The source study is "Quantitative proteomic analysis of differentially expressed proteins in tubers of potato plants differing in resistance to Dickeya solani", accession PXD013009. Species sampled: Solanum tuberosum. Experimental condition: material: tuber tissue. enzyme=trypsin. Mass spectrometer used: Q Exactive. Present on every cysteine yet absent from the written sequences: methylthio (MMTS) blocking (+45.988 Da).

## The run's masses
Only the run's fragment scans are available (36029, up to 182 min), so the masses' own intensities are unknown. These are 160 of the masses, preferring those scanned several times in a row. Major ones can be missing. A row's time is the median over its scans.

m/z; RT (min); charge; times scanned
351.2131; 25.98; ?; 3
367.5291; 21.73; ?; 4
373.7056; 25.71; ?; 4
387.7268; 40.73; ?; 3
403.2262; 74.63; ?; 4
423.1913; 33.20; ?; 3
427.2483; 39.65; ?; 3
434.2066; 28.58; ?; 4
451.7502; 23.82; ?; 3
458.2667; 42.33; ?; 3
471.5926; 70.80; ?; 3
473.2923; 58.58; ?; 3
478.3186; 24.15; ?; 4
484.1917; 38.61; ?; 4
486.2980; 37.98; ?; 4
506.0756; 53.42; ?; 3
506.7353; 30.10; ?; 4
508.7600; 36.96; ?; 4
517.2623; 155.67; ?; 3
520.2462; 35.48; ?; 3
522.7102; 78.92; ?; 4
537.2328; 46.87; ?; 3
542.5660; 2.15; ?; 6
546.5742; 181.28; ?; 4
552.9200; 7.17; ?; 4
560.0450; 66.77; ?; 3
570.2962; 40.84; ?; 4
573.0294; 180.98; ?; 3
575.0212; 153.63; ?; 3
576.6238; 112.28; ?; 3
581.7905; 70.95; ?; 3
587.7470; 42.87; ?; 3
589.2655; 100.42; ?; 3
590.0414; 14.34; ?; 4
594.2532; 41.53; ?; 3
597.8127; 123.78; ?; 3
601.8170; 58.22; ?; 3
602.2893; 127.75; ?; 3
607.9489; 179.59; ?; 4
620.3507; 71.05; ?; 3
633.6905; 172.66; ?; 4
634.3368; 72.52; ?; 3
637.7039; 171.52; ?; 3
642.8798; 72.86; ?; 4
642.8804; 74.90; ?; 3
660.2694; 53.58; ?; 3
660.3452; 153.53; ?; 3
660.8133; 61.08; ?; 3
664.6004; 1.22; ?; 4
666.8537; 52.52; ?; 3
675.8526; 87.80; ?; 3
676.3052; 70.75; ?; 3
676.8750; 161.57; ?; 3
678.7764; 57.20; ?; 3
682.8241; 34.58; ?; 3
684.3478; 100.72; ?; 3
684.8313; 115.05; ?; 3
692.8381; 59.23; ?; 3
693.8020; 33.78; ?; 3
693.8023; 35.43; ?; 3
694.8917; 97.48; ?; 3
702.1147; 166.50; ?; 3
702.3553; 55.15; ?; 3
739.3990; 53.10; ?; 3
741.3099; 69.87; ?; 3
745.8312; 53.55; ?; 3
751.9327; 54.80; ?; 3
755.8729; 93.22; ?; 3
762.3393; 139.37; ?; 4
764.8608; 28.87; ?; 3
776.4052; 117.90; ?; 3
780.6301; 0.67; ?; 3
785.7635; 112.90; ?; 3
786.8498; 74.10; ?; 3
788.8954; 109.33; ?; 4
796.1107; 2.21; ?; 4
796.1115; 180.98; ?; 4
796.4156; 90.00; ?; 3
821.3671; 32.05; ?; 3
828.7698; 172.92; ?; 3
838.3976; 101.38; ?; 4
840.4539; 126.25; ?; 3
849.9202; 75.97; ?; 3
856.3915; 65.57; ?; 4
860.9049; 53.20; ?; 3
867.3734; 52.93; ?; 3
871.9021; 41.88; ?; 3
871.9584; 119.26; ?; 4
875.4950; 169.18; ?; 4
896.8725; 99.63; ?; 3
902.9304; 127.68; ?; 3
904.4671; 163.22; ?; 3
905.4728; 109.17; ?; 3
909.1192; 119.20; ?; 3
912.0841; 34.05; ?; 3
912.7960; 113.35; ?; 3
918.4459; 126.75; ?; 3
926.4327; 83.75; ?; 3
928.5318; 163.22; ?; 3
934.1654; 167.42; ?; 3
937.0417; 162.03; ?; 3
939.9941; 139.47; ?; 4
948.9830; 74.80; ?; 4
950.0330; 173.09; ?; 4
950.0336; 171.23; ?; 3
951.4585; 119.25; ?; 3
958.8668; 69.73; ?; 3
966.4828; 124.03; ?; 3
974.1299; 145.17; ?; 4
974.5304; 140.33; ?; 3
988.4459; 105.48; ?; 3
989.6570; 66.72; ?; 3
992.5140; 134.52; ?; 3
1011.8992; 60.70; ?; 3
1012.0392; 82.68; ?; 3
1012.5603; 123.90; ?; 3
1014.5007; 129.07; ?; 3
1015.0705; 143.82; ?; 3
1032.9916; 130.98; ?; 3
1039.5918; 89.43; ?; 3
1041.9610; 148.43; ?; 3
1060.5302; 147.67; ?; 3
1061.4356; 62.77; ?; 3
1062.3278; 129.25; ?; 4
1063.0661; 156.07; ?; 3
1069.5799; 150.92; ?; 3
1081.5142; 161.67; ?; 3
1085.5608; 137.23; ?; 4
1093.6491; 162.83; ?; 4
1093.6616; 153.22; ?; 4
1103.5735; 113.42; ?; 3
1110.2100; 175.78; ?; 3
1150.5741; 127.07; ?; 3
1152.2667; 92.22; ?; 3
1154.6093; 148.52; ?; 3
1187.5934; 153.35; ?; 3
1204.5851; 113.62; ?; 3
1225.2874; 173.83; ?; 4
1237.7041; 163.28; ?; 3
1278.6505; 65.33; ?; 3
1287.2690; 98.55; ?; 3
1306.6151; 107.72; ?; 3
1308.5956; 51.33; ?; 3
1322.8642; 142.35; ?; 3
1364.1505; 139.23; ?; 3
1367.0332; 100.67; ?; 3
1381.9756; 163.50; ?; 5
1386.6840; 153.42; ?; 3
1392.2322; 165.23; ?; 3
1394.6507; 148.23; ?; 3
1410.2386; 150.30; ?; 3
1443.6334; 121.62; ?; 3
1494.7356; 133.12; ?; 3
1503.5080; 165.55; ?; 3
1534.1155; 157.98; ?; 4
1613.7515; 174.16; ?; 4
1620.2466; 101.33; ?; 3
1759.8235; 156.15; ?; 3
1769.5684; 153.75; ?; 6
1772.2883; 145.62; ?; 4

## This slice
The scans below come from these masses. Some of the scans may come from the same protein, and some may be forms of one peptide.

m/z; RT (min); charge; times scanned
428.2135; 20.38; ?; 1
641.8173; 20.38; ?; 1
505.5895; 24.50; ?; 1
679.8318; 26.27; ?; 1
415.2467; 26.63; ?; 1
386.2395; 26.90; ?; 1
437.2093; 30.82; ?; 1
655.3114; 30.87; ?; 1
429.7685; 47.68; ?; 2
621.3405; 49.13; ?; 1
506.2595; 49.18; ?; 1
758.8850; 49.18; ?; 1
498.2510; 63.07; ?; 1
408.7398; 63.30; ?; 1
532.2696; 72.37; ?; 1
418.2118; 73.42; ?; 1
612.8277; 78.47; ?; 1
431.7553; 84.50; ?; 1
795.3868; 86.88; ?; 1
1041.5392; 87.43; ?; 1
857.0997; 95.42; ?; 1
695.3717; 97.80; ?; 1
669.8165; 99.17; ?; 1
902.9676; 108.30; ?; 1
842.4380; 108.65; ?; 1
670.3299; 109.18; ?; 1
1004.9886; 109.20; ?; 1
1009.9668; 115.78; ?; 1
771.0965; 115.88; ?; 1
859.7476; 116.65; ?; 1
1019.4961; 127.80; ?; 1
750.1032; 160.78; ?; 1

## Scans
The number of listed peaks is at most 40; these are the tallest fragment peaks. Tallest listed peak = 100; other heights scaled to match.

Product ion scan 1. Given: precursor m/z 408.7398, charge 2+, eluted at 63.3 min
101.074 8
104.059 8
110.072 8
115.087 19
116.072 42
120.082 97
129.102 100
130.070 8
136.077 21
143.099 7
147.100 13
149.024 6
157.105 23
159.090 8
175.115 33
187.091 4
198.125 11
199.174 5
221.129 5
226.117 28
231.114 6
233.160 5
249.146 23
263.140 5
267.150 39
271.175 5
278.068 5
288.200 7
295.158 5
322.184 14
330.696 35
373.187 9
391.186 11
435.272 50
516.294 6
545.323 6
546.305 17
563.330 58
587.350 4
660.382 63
Match: GVPQFLR
Probability: 95%
Fragment matches: 120.08 is Imm-F, 129.10 is a2, 198.13 is int. PQ-CO, 226.12 is int. PQ, 271.18 is y2-NH3, 288.20 is y2, 322.18 is y5-NH3(2+), 330.70 is y5(2+), 373.19 is int. PQF, 435.27 is y3, 545.32 is y4-H2O, 546.31 is y4-NH3, 563.33 is y4, 660.38 is y5

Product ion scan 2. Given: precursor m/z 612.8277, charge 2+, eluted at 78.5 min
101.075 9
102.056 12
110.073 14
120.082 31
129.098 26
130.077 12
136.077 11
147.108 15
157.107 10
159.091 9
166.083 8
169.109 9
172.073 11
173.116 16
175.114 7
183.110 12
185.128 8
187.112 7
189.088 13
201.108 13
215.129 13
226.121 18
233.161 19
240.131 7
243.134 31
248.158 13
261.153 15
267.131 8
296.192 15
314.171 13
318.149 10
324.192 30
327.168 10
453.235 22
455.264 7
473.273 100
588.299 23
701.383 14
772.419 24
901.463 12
Match: [-17.0265]-QVIEAIDPQTK
Probability: 99%
Fragment matches: 102.06 is Imm-E, 185.13 is int. AI, 226.12 is int. PQ, 243.13 is int. IE, 248.16 is y2, 314.17 is int. IEA, 324.19 is b3, 327.17 is int. PQT, 453.24 is b4, 455.26 is y4-H2O, 473.27 is y4, 588.30 is y5, 701.38 is y6, 772.42 is y7, 901.46 is y8

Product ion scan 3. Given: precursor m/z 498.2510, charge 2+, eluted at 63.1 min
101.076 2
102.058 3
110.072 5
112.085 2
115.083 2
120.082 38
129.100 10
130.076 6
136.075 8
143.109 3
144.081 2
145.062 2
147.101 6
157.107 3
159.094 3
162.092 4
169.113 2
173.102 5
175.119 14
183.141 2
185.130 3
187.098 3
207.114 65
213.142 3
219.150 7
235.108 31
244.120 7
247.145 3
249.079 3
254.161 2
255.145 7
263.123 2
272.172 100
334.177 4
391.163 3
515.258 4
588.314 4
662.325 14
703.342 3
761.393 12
Match: SFVFQDPR
Probability: 98%
Fragment matches: 120.08 is Imm-F, 157.11 is y1-H2O, 175.12 is y1, 207.11 is a2, 219.15 is int. FV-CO, 235.11 is b2, 247.15 is int. FV, 254.16 is y2-H2O, 255.15 is y2-NH3, 272.17 is y2, 334.18 is b3, 391.16 is int. FQD, 515.26 is y4, 662.33 is y5, 761.39 is y6

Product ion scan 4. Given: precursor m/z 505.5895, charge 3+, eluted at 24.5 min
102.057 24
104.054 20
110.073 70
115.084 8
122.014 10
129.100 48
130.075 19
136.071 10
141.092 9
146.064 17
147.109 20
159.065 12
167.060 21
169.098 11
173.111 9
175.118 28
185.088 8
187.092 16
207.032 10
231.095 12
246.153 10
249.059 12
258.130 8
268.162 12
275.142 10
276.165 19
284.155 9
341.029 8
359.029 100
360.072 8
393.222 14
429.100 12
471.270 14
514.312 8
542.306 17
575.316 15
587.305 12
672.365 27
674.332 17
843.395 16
Match: RVSQAADDPAVETR
Probability: 90%
Fragment matches: 102.06 is Imm-E, 130.08 is y2-NH3(2+), 175.12 is y1, 276.17 is y2, 471.27 is b4, 514.31 is a5, 542.31 is b5, 575.32 is y5, 672.37 is y6, 843.40 is b8

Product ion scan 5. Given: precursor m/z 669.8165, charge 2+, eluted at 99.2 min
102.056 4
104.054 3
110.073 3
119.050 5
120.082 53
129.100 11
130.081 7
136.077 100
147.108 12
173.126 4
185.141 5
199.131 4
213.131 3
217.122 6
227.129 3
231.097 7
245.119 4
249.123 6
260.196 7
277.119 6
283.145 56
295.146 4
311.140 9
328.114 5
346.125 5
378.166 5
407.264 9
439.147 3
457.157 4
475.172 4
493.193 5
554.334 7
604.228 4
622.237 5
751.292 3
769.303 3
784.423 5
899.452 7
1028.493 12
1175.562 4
Match: YFEDTEFFIK
Probability: 99%
Fragment matches: 102.06 is Imm-E, 120.08 is Imm-F, 129.10 is y1-H2O, 136.08 is Imm-Y, 231.10 is int. TE, 249.12 is int. FE-CO, 260.20 is y2, 277.12 is int. FE, 283.15 is a2, 295.15 is int. FF, 311.14 is b2, 328.11 is int. EDT-H2O, 346.13 is int. EDT, 378.17 is int. TEF, 407.26 is y3, 493.19 is int. FEDT, 554.33 is y4, 784.42 is y6, 899.45 is y7, 1028.49 is y8, 1175.56 is y9

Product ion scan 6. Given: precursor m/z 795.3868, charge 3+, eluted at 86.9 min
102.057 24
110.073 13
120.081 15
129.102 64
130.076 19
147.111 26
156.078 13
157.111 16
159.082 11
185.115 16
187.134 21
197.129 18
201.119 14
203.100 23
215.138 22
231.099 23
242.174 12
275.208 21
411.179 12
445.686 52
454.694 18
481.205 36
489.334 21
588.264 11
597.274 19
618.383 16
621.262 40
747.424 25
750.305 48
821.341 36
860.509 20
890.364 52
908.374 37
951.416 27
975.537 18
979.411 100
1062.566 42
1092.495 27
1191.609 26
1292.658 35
Match: RDFSDEASALTESDIEETLKK
Probability: 99%
Fragment matches: 120.08 is Imm-F, 129.10 is y1-H2O, 147.11 is y1, 197.13 is int. LT-H2O, 215.14 is int. LT, 231.10 is int. TE, 275.21 is y2, 411.18 is b7(2+), 445.69 is b8-H2O(2+), 454.69 is b8(2+), 481.21 is b9-H2O(2+), 588.26 is b11-H2O(2+), 597.27 is b11(2+), 618.38 is y5, 621.26 is b5, 747.42 is y6, 750.31 is b6, 821.34 is b7, 860.51 is y7, 890.36 is b8-H2O, 908.37 is b8, 951.42 is a9, 975.54 is y8, 979.41 is b9, 1062.57 is y9, 1092.50 is b10, 1191.61 is y10, 1292.66 is y11

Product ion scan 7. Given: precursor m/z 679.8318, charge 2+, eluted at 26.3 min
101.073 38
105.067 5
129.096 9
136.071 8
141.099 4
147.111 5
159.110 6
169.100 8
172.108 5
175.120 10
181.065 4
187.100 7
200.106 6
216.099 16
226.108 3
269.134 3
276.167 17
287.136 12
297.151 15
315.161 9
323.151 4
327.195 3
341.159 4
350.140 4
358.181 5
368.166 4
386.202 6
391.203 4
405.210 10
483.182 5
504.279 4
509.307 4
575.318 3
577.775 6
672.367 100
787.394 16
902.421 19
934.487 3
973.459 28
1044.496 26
Compared with scan 4, the neutral mass is about 156.10 Da lighter. Recurring here: that scan's y1, y2, y5 and y6. Shifted by that mass: scan 4's b5 to 386.20 (b4 here).
Match: VSQAADDPAVETR
Probability: 99%
Fragment matches: 159.11 is a2, 169.10 is b2-H2O, 175.12 is y1, 216.10 is int. SQ, 276.17 is y2, 287.14 is int. SQA, 386.20 is b4, 405.21 is y3, 504.28 is y4, 575.32 is y5, 577.78 is y11-H2O(2+), 672.37 is y6, 787.39 is y7, 902.42 is y8, 973.46 is y9, 1044.50 is y10

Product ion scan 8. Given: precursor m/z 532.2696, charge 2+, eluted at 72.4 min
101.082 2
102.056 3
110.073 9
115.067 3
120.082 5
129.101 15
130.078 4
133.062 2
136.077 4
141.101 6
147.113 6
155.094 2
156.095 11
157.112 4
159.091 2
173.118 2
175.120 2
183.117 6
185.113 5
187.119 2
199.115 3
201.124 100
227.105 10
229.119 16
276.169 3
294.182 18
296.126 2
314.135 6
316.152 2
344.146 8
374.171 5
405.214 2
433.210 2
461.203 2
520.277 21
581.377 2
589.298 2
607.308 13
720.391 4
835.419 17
Match: DIDISPEFK
Probability: 99%
Fragment matches: 102.06 is Imm-E, 120.08 is Imm-F, 129.10 is y1-H2O, 147.11 is y1, 201.12 is a2, 229.12 is b2, 276.17 is y2-H2O, 294.18 is y2, 296.13 is int. SPE-H2O, 314.14 is int. SPE, 316.15 is a3, 344.15 is b3, 374.17 is int. PEF, 405.21 is y3-H2O, 461.20 is int. SPEF, 520.28 is y4, 589.30 is y5-H2O, 607.31 is y5, 720.39 is y6, 835.42 is y7

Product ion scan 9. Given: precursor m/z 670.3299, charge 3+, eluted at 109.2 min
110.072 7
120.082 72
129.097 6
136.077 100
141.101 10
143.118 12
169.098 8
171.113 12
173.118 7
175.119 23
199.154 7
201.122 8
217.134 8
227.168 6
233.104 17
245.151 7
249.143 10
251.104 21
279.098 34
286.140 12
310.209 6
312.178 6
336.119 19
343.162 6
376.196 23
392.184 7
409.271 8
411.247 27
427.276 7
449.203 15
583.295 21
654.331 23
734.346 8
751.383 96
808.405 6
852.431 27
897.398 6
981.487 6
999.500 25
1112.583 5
Match: YDLGIGDYLFTPAGDVHR
Probability: 99%
Fragment matches: 110.07 is Imm-H, 120.08 is Imm-F, 136.08 is Imm-Y, 141.10 is int. PA-CO, 143.12 is int. LG-CO, 169.10 is int. PA, 171.11 is int. LG, 175.12 is y1, 251.10 is a2, 279.10 is b2, 286.14 is int. DLG, 312.18 is y2, 336.12 is int. GDY, 343.16 is int. GIGD, 376.20 is y7(2+), 392.18 is b3, 411.25 is y3, 449.20 is b4, 583.30 is y5, 654.33 is y6, 751.38 is y7, 852.43 is y8, 897.40 is b8, 981.49 is y9-H2O, 999.50 is y9, 1112.58 is y10

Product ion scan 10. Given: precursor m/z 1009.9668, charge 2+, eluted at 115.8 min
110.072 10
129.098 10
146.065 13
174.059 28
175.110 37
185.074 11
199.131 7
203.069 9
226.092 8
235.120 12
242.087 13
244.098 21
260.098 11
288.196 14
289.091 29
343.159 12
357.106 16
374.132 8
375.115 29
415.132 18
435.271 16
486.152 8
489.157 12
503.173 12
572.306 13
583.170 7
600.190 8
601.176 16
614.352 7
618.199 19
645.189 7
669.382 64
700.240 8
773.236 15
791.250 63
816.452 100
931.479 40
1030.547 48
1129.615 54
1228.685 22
Match: [+42.0106]-MDSGDNEVVVDFPHFIR
Probability: 99%
Fragment matches: 110.07 is Imm-H, 146.07 is a1, 174.06 is b1, 235.12 is int. PH, 343.16 is int. NEV, 374.13 is int. SGDN, 375.12 is int. DSGD, 415.13 is b4-H2O, 435.27 is y3, 645.19 is b6-NH3, 669.38 is y5, 773.24 is b7-H2O, 791.25 is b7, 816.45 is y6, 931.48 is y7, 1030.55 is y8, 1129.62 is y9, 1228.69 is y10

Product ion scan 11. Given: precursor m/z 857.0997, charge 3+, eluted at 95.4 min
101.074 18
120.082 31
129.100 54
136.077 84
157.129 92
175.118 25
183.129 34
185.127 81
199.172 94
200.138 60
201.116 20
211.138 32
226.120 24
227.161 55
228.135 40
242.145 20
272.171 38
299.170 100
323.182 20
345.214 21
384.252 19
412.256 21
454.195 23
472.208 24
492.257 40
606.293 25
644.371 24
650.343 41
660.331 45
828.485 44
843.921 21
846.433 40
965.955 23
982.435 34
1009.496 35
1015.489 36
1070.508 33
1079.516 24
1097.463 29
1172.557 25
Match: ALNIQVEDLGTDKYYSVGEEIGR
Probability: 99%
Fragment matches: 136.08 is Imm-Y, 175.12 is y1, 185.13 is b2, 299.17 is b3, 412.26 is b4, 660.33 is y6, 843.92 is y15(2+), 846.43 is y8, 965.96 is y17(2+), 1009.50 is y9, 1015.49 is y18(2+), 1070.51 is y19-H2O(2+), 1079.52 is y19(2+), 1172.56 is y10

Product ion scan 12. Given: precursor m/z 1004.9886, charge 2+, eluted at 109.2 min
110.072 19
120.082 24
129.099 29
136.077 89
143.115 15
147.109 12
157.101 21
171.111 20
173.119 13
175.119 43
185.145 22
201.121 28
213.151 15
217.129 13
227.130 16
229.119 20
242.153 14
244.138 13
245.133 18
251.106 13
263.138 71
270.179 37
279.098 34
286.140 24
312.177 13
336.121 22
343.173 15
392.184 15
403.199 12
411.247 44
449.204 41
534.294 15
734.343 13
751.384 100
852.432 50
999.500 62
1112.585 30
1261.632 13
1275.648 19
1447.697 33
Same neutral mass as scan 9, in a different charge state and at about the same time. Recurring here: scan 9's b4, y1, y2, y3, y7, y8, y9 and y10.
Match: YDLGIGDYLFTPAGDVHR
Probability: 99%
Fragment matches: 110.07 is Imm-H, 120.08 is Imm-F, 136.08 is Imm-Y, 171.11 is int. LG, 175.12 is y1, 229.12 is int. DL, 251.11 is a2, 279.10 is b2, 286.14 is int. DLG, 312.18 is y2, 336.12 is int. GDY, 392.18 is b3, 411.25 is y3, 449.20 is b4, 734.34 is b7, 751.38 is y7, 852.43 is y8, 999.50 is y9, 1112.59 is y10, 1275.65 is y11, 1447.70 is y13

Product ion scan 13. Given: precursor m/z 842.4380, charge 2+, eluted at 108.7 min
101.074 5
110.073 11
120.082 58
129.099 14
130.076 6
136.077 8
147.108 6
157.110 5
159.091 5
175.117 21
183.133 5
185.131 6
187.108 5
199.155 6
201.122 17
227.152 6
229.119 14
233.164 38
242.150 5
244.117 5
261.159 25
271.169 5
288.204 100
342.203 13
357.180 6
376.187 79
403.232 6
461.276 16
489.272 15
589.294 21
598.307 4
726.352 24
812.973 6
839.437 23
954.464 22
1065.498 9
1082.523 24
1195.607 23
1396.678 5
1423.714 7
Match: FLDILQDLHGEDIR
Probability: 99%
Fragment matches: 110.07 is Imm-H, 120.08 is Imm-F, 157.11 is y1-H2O, 175.12 is y1, 201.12 is int. LD-CO, 229.12 is int. LD, 233.16 is a2, 242.15 is int. LQ, 261.16 is b2, 288.20 is y2, 342.20 is int. LDI, 357.18 is int. LQD, 376.19 is b3, 403.23 is y3, 461.28 is a4, 489.27 is b4, 589.29 is y5, 598.31 is y10(2+), 726.35 is y6, 839.44 is y7, 954.46 is y8, 1065.50 is y9-NH3, 1082.52 is y9, 1195.61 is y10, 1396.68 is b12, 1423.71 is y12

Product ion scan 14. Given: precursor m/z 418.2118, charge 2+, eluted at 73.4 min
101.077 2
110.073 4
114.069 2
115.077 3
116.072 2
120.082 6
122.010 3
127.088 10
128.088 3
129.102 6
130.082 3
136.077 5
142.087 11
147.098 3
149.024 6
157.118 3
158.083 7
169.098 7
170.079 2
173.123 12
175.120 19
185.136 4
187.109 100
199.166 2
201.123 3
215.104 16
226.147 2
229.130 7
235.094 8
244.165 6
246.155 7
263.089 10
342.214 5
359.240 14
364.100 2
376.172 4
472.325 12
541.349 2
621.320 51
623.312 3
Match: DVCLLAR
Probability: 98%
Fragment matches: 175.12 is y1, 187.11 is a2, 215.10 is b2, 229.13 is y2-NH3, 235.09 is int. CL-CO, 246.16 is y2, 263.09 is int. CL, 342.21 is y3-NH3, 359.24 is y3, 364.10 is b3, 376.17 is int. CLL, 472.33 is y4, 621.32 is y5

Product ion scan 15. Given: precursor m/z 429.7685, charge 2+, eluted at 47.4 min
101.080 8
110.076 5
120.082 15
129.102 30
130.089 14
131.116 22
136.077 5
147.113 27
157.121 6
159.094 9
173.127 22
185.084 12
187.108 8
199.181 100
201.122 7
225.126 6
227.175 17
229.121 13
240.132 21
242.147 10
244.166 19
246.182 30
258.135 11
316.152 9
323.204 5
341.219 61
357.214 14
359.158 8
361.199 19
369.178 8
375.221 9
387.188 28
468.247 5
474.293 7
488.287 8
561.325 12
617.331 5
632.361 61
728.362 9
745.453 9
Match: LIASVEVK
Probability: 99%
Fragment matches: 129.10 is y1-H2O, 130.09 is y1-NH3, 147.11 is y1, 187.11 is int. SV, 199.18 is a2, 227.18 is b2, 246.18 is y2, 316.15 is int. SVE, 357.21 is y3-H2O, 375.22 is y3, 387.19 is int. ASVE, 474.29 is y4, 561.33 is y5, 632.36 is y6, 745.45 is y7

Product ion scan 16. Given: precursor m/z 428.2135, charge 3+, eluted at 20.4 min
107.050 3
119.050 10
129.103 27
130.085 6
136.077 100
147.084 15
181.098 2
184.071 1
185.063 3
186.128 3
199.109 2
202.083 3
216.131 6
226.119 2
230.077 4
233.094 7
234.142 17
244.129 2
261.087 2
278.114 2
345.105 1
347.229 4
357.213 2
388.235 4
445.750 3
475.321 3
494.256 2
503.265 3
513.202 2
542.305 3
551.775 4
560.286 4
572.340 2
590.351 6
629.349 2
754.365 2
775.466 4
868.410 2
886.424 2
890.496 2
Match: YNDDGKDKISK
Probability: 99%
Fragment matches: 129.10 is y1-H2O, 130.09 is y1-NH3, 136.08 is Imm-Y, 202.08 is int. ND-CO, 216.13 is y2-H2O, 230.08 is int. ND, 234.14 is y2, 244.13 is int. KD, 261.09 is b2-NH3, 278.11 is b2, 345.11 is int. NDD, 347.23 is y3, 357.21 is int. DKI, 388.24 is y7(2+), 445.75 is y8(2+), 475.32 is y4, 494.26 is y9-H2O(2+), 503.27 is y9(2+), 551.78 is y10-NH3(2+), 560.29 is y10(2+), 572.34 is y5-H2O, 590.35 is y5, 775.47 is y7, 890.50 is y8

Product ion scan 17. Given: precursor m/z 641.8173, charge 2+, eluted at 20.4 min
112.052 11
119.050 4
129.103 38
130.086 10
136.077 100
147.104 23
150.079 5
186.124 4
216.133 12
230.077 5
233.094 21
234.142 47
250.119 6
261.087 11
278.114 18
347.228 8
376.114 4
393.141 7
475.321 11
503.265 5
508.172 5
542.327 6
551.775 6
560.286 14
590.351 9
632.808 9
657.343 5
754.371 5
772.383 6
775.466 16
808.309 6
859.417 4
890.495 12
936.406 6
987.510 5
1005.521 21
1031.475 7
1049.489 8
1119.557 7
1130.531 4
Same neutral mass as scan 16, at another charge and at about the same time. The peaks in common include scan 16's y2, y3, y4, y5, y7, y8, y9(2+) and y10(2+).
Match: YNDDGKDKISK
Probability: 99%
Fragment matches: 129.10 is y1-H2O, 130.09 is y1-NH3, 136.08 is Imm-Y, 186.12 is int. GK, 216.13 is y2-H2O, 230.08 is int. ND, 234.14 is y2, 250.12 is a2, 261.09 is b2-NH3, 278.11 is b2, 347.23 is y3, 376.11 is b3-NH3, 393.14 is b3, 475.32 is y4, 503.27 is y9(2+), 508.17 is b4, 551.78 is y10-NH3(2+), 560.29 is y10(2+), 590.35 is y5, 632.81 is p-H2O(2+), 775.47 is y7, 808.31 is b7, 890.50 is y8, 936.41 is b8, 987.51 is y9-H2O, 1005.52 is y9, 1031.48 is b9-H2O, 1049.49 is b9, 1119.56 is y10

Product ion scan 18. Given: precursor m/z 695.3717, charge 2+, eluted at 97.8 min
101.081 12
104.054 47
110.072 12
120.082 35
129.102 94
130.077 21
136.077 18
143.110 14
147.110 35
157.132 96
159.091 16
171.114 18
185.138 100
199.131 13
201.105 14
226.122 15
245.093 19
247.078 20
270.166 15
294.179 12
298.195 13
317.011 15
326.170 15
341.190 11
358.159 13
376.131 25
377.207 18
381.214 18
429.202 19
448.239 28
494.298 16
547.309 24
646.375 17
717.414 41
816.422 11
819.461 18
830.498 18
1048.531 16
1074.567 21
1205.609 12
Match: ALMDEIAVVATEK
Probability: 99%
Fragment matches: 104.05 is Imm-M, 129.10 is y1-H2O, 147.11 is y1, 157.13 is a2, 358.16 is int. DEI, 377.21 is y3, 448.24 is y4, 547.31 is y5, 646.38 is y6, 717.41 is y7, 830.50 is y8, 1074.57 is y10, 1205.61 is y11

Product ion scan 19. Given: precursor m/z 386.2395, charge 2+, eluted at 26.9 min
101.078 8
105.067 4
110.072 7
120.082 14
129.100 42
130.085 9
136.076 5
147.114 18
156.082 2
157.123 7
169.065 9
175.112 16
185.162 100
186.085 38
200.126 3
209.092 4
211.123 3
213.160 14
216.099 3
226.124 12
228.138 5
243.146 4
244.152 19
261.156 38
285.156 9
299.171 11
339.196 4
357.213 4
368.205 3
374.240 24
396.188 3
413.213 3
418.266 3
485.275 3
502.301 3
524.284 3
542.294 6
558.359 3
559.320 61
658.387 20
Match: LVGQLNK
Probability: 99%
Fragment matches: 130.09 is y1-NH3, 147.11 is y1, 213.16 is b2, 243.15 is y2-H2O, 261.16 is y2, 285.16 is int. VGQ, 299.17 is int. GQL, 357.21 is y3-NH3, 374.24 is y3, 413.21 is int. GQLN, 485.28 is y4-NH3, 502.30 is y4, 542.29 is y5-NH3, 559.32 is y5, 658.39 is y6

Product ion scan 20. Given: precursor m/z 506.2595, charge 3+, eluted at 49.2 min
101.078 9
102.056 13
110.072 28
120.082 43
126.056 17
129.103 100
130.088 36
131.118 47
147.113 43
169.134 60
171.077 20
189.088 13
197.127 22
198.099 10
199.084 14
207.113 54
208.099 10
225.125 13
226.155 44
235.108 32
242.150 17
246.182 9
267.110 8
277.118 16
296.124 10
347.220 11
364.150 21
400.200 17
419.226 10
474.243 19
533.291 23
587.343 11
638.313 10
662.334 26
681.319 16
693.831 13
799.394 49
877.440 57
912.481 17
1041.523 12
Match: IQSFEIHEGETVK
Probability: 99%
Fragment matches: 102.06 is Imm-E, 110.07 is Imm-H, 120.08 is Imm-F, 129.10 is y1-H2O, 130.09 is y1-NH3, 147.11 is y1, 225.13 is b2-NH3, 242.15 is b2, 246.18 is y2, 364.15 is int. SFE, 400.20 is y7(2+), 533.29 is y5, 638.31 is y11(2+), 662.33 is y6, 693.83 is y12-NH3(2+), 799.39 is y7, 912.48 is y8, 1041.52 is y9

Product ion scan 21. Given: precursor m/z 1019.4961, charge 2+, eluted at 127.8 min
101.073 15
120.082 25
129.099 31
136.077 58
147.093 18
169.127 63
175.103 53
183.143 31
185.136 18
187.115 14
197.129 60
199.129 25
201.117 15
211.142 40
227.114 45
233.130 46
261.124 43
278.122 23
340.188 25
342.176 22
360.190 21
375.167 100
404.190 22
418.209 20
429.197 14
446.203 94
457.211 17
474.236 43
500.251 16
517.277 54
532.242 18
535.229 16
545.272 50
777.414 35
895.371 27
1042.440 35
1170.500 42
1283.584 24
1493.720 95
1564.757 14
Match: VPYNAPLIQFSSWMGGDR
Probability: 99%
Fragment matches: 120.08 is Imm-F, 136.08 is Imm-Y, 197.13 is b2, 360.19 is b3, 375.17 is int. PYN, 404.19 is y4, 446.20 is int. PYNA, 457.21 is b4-NH3, 474.24 is b4, 517.28 is a5, 535.23 is y5, 545.27 is b5, 895.37 is y8, 1042.44 is y9, 1170.50 is y10, 1283.58 is y11, 1493.72 is y13, 1564.76 is y14

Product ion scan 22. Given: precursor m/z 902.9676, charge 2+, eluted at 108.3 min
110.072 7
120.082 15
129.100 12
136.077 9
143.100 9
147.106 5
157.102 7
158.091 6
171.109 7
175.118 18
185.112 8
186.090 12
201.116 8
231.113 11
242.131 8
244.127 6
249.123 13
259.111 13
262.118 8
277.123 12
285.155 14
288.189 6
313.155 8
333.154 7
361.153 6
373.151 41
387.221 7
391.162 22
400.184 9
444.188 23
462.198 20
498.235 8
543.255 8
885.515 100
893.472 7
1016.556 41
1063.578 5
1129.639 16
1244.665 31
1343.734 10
Match: EFNAVDIMPGGSISIVR
Probability: 99%
Fragment matches: 120.08 is Imm-F, 158.09 is y1-NH3, 175.12 is y1, 249.12 is a2, 259.11 is b2-H2O, 262.12 is int. FN, 285.16 is int. NAV, 333.15 is int. FNA, 373.15 is b3-H2O, 391.16 is b3, 400.18 is int. NAVD, 444.19 is b4-H2O, 462.20 is b4, 543.26 is b5-H2O, 885.52 is y9, 1016.56 is y10, 1129.64 is y11, 1244.67 is y12, 1343.73 is y13

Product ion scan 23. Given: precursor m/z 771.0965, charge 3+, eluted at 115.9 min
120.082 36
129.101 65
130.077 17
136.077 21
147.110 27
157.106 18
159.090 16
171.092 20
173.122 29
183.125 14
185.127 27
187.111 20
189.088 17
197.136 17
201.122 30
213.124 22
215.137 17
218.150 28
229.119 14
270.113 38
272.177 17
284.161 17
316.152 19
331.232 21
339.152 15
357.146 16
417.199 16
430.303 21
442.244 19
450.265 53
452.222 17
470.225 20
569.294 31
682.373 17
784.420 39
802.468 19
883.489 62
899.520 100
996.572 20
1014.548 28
Match: KLEELGNVLTSLDPGDSIVIAK
Probability: 90%
Fragment matches: 129.10 is y1-H2O, 147.11 is y1, 185.13 is int. IA, 189.09 is int. TS, 201.12 is y2-NH3, 215.14 is int. LT, 218.15 is y2, 229.12 is int. LD, 316.15 is int. SLD, 331.23 is y3, 417.20 is int. TSLD, 430.30 is y4, 442.24 is b8(2+), 450.27 is y9(2+), 470.23 is int. PGDSI, 569.29 is int. PGDSIV, 784.42 is b7, 802.47 is y8, 883.49 is b8, 899.52 is y9, 996.57 is b9, 1014.55 is y10

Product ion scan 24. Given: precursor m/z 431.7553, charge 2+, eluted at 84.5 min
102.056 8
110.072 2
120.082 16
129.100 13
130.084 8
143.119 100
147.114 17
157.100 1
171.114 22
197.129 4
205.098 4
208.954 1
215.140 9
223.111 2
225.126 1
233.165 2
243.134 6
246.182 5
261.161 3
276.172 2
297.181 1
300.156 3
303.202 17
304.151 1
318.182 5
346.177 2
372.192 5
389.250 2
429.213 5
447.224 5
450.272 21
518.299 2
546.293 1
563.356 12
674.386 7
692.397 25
Match: GLEIFGVK
Probability: 50%
Runners-up: GLELFGVK, 50%
Fragment matches, assuming the first: 102.06 is Imm-E, 120.08 is Imm-F, 130.08 is y1-NH3, 143.12 is a2, 147.11 is y1, 171.11 is b2, 205.10 is int. FG, 215.14 is int. LE-CO, 233.17 is int. IF-CO, 243.13 is int. LE, 246.18 is y2, 261.16 is int. IF, 300.16 is b3, 303.20 is y3, 318.18 is int. IFG, 447.22 is int. EIFG, 450.27 is y4, 563.36 is y5, 674.39 is y6-H2O, 692.40 is y6

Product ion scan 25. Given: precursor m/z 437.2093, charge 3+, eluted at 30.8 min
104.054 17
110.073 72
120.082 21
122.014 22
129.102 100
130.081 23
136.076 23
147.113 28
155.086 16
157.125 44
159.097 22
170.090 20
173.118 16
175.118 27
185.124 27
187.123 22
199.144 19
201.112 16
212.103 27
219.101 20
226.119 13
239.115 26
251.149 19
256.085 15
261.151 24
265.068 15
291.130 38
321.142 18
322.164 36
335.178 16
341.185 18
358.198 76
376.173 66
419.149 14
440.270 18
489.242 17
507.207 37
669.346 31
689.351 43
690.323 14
Match: THHISNICPNK
Probability: 99%
Fragment matches: 110.07 is Imm-H, 129.10 is y1-H2O, 147.11 is y1, 239.12 is b2, 341.19 is y3-NH3, 376.17 is b3, 507.21 is y4

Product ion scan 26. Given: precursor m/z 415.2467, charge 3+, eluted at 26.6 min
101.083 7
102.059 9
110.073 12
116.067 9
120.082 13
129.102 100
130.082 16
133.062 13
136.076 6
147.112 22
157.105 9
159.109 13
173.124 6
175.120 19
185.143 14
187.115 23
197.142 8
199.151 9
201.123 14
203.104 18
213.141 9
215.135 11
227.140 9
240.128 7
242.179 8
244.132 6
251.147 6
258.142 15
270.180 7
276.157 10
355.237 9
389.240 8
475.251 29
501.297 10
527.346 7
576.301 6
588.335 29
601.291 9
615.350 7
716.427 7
Match: KDKQEIIIEK
Probability: 90%
Fragment matches: 129.10 is y1-H2O, 147.11 is y1, 244.13 is b2, 258.14 is y2-H2O, 276.16 is y2, 389.24 is y3

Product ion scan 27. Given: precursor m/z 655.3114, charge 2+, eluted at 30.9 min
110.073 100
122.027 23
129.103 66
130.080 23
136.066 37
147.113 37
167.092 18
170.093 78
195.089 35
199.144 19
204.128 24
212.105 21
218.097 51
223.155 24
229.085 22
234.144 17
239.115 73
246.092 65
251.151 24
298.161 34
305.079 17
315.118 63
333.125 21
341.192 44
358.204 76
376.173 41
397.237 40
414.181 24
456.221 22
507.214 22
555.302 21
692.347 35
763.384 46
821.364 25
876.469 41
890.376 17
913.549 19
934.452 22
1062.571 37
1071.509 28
The same neutral mass as scan 25, in a different charge state and at about the same time. Shared peaks include scan 25's b2, b3 and y1.
Match: THHISNICPNK
Probability: 99%
Fragment matches: 110.07 is Imm-H, 129.10 is y1-H2O, 147.11 is y1, 239.12 is b2, 376.17 is b3, 821.36 is y7, 934.45 is y8, 1071.51 is y9

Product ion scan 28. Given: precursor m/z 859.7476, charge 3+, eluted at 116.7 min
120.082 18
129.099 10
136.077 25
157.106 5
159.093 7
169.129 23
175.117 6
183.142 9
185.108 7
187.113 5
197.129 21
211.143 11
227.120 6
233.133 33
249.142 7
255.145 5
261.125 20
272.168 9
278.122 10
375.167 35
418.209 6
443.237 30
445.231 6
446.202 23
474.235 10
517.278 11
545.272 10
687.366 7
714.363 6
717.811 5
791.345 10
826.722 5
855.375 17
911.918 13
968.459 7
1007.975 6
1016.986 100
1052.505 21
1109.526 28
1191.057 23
Against scan 21, this peptide measures about 539.24 Da heavier. The peaks in common include scan 21's b2, b4 and b5.
Match: VPYNAPLIQFSSWMGGDRDGNPR
Probability: 99%
Fragment matches: 120.08 is Imm-F, 136.08 is Imm-Y, 159.09 is Imm-W, 175.12 is y1, 197.13 is b2, 211.14 is int. PL, 255.15 is y2-NH3, 261.13 is int. PY, 272.17 is y2, 375.17 is int. PYN, 443.24 is y4, 446.20 is int. PYNA, 474.24 is b4, 517.28 is a5, 545.27 is b5, 714.36 is y6, 717.81 is y13(2+), 791.35 is y14(2+), 826.72 is y22(3+), 855.38 is y15(2+), 911.92 is y16(2+), 968.46 is y17(2+), 1007.98 is y18-H2O(2+), 1016.99 is y18(2+), 1052.51 is y19(2+), 1109.53 is y20(2+), 1191.06 is y21(2+)

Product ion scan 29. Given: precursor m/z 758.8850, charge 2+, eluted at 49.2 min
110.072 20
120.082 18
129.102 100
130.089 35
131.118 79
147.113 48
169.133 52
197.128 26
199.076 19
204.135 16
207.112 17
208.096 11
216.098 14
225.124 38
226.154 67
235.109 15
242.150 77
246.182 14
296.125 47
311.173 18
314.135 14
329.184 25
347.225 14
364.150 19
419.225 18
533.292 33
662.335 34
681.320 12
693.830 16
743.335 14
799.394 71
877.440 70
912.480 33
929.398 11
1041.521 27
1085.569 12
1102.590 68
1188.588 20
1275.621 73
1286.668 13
Same neutral mass as scan 20, in a different charge state and at about the same time. Shared peaks include that scan's b2, y1, y2, y5, y6, y7 and y8.
Match: IQSFEIHEGETVK
Probability: 99%
Fragment matches: 110.07 is Imm-H, 120.08 is Imm-F, 129.10 is y1-H2O, 147.11 is y1, 207.11 is int. SF-CO, 216.10 is int. QS, 225.12 is b2-NH3, 235.11 is int. SF, 242.15 is b2, 246.18 is y2, 311.17 is b3-H2O, 329.18 is b3, 347.23 is y3, 364.15 is int. SFE, 533.29 is y5, 662.34 is y6, 693.83 is y12-NH3(2+), 799.39 is y7, 912.48 is y8, 1188.59 is y10, 1275.62 is y11

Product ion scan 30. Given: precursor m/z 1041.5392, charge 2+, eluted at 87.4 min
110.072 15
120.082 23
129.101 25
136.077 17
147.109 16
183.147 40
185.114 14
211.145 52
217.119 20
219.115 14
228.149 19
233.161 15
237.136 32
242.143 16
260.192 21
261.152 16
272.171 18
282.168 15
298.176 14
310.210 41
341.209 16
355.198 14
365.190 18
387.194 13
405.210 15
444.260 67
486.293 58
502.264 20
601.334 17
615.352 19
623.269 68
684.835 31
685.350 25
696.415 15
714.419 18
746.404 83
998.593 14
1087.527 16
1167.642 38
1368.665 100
Match: LFGSPIVPPSPEDPATGVSSK
Probability: 90%
Fragment matches: 120.08 is Imm-F, 129.10 is y1-H2O, 217.12 is y2-NH3, 298.18 is int. SPI, 310.21 is int. PIV, 355.20 is int. GSPI, 405.21 is b4, 502.26 is b5, 615.35 is b6, 623.27 is int. PPSPED, 684.84 is y14(2+), 714.42 is b7, 746.40 is y8, 1087.53 is y11, 1368.67 is y14

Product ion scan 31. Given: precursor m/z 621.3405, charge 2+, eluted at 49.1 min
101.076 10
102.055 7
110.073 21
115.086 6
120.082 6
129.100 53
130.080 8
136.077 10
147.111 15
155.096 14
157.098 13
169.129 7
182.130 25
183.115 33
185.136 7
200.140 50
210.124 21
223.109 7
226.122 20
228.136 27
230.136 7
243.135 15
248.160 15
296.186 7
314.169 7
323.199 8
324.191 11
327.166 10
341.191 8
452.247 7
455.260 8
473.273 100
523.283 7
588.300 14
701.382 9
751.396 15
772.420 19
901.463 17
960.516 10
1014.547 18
Compared with scan 2, this peptide measures about 17.03 Da heavier. Recurring here: scan 2's y2, y4, y5, y6, y7 and y8.
Match: QVIEAIDPQTK
Probability: 99%
Fragment matches: 102.06 is Imm-E, 147.11 is y1, 200.14 is a2, 210.12 is b2-H2O, 228.14 is b2, 243.14 is int. IE, 248.16 is y2, 314.17 is int. IEA, 324.19 is b3-NH3, 327.17 is int. PQT, 452.25 is b4-H2O, 455.26 is y4-H2O, 473.27 is y4, 523.28 is b5-H2O, 588.30 is y5, 701.38 is y6, 751.40 is b7-H2O, 772.42 is y7, 901.46 is y8, 1014.55 is y9

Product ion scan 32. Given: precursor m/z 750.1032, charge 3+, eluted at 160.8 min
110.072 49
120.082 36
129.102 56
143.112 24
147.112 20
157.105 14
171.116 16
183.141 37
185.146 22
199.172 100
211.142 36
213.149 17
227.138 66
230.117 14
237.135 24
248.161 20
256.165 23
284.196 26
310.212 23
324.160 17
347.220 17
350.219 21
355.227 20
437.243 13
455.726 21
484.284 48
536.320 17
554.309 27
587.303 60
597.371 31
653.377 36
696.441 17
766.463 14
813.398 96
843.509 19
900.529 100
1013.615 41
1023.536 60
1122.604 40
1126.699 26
Match: KTEDIPEPLVLLGFVLHVTK
Probability: 99%
Fragment matches: 110.07 is Imm-H, 120.08 is Imm-F, 129.10 is y1-H2O, 147.11 is y1, 211.14 is int. IP, 237.14 is int. HV, 248.16 is y2, 284.20 is int. LLG, 310.21 is int. PLV, 350.22 is int. VLH, 455.73 is b8(2+), 484.28 is y4, 587.30 is b5, 597.37 is y5, 696.44 is y6, 813.40 is b7, 843.51 is y7, 900.53 is y8, 1013.62 is y9, 1023.54 is b9, 1122.60 is b10, 1126.70 is y10

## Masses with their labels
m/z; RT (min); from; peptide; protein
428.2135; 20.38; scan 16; YNDDGKDKISK; Sn-1 protein (M1CYW5)
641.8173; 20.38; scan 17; YNDDGKDKISK; Sn-1 protein (M1CYW5)
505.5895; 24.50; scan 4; RVSQAADDPAVETR; ChrR-like cupin domain-containing protein (A0ABQ7WQQ5)
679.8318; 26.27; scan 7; VSQAADDPAVETR; ChrR-like cupin domain-containing protein (A0ABQ7WQQ5)
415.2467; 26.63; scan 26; KDKQEIIIEK; Translation machinery-associated protein 22 (A0ABQ7W0N3)
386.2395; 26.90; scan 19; LVGQLNK; a variant or close relative of PPC1
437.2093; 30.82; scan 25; THHISNICPNK; Sn-1 protein (M1CYW5)
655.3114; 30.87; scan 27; THHISNICPNK; Sn-1 protein (M1CYW5)
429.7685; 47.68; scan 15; LIASVEVK; Sn-1 protein (M1CYW5)
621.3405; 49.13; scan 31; QVIEAIDPQTK; Sn-1 protein (M1CYW5)
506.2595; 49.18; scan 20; IQSFEIHEGETVK; Sn-1 protein (M1CYW5)
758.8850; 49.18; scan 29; IQSFEIHEGETVK; Sn-1 protein (M1CYW5)
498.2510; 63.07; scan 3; SFVFQDPR; a variant or close relative of PPC1
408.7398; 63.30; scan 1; GVPQFLR; a variant or close relative of PPC1
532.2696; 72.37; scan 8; DIDISPEFK; Alpha/beta hydrolase fold-3 domain-containing protein (A0ABQ7TZI0)
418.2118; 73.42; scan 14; DVCLLAR; PPC1
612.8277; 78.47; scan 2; [-17.0265]-QVIEAIDPQTK; Sn-1 protein (M1CYW5)
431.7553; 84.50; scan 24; GLEIFGVK (I or L uncertain); Translation machinery-associated protein 22 (A0ABQ7W0N3)
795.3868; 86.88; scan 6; RDFSDEASALTESDIEETLKK; a variant or close relative of PPC1
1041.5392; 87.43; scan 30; LFGSPIVPPSPEDPATGVSSK; Alpha/beta hydrolase fold-3 domain-containing protein (A0ABQ7TZI0)
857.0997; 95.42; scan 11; ALNIQVEDLGTDKYYSVGEEIGR; ChrR-like cupin domain-containing protein (A0ABQ7WQQ5)
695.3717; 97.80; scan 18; ALMDEIAVVATEK; PPC1
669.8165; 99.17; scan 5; YFEDTEFFIK; ChrR-like cupin domain-containing protein (A0ABQ7WQQ5)
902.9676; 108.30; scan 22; EFNAVDIMPGGSISIVR; ChrR-like cupin domain-containing protein (A0ABQ7WQQ5)
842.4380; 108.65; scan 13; FLDILQDLHGEDIR; a variant or close relative of PPC1
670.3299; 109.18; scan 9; YDLGIGDYLFTPAGDVHR; ChrR-like cupin domain-containing protein (A0ABQ7WQQ5)
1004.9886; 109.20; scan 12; YDLGIGDYLFTPAGDVHR; ChrR-like cupin domain-containing protein (A0ABQ7WQQ5)
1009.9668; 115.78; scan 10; [+42.0106]-MDSGDNEVVVDFPHFIR; Alpha/beta hydrolase fold-3 domain-containing protein (A0ABQ7TZI0)
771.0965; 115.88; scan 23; KLEELGNVLTSLDPGDSIVIAK; PPC1
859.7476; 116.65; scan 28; VPYNAPLIQFSSWMGGDRDGNPR; PPC1
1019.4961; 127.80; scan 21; VPYNAPLIQFSSWMGGDR; PPC1
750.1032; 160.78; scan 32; KTEDIPEPLVLLGFVLHVTK; Sn-1 protein (M1CYW5)

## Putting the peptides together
- Scans 1, 3, 6, 13, 14, 18, 19, 21, 23 and 28: 10 peptides of Phosphoenolpyruvate carboxylase (PPC1, P29196) or of its close relatives.
- Scans 2, 15, 16, 17, 20, 25, 27, 29, 31 and 32: 6 peptides of Sn-1 protein (LOC102602597, M1CYW5). These scans cover residues 7-14, 28-51, 60-81 and 119-138 of its 155 residues.
- Scans 4, 5, 7, 9, 11, 12 and 22: 6 peptides of ChrR-like cupin domain-containing protein (KY290_002498, A0ABQ7WQQ5). These scans cover residues 33-69, 189-205, 250-267 and 270-279 of its 305 residues.
- Scans 8, 10 and 30: 3 peptides of Alpha/beta hydrolase fold-3 domain-containing protein (KY290_037505, A0ABQ7TZI0). These scans cover residues 1-17 and 27-56 of its 319 residues.
- Scans 24 and 26: 2 peptides of Translation machinery-associated protein 22 (KY290_011434, A0ABQ7W0N3). These scans cover residues 91-100 and 114-121 of its 187 residues.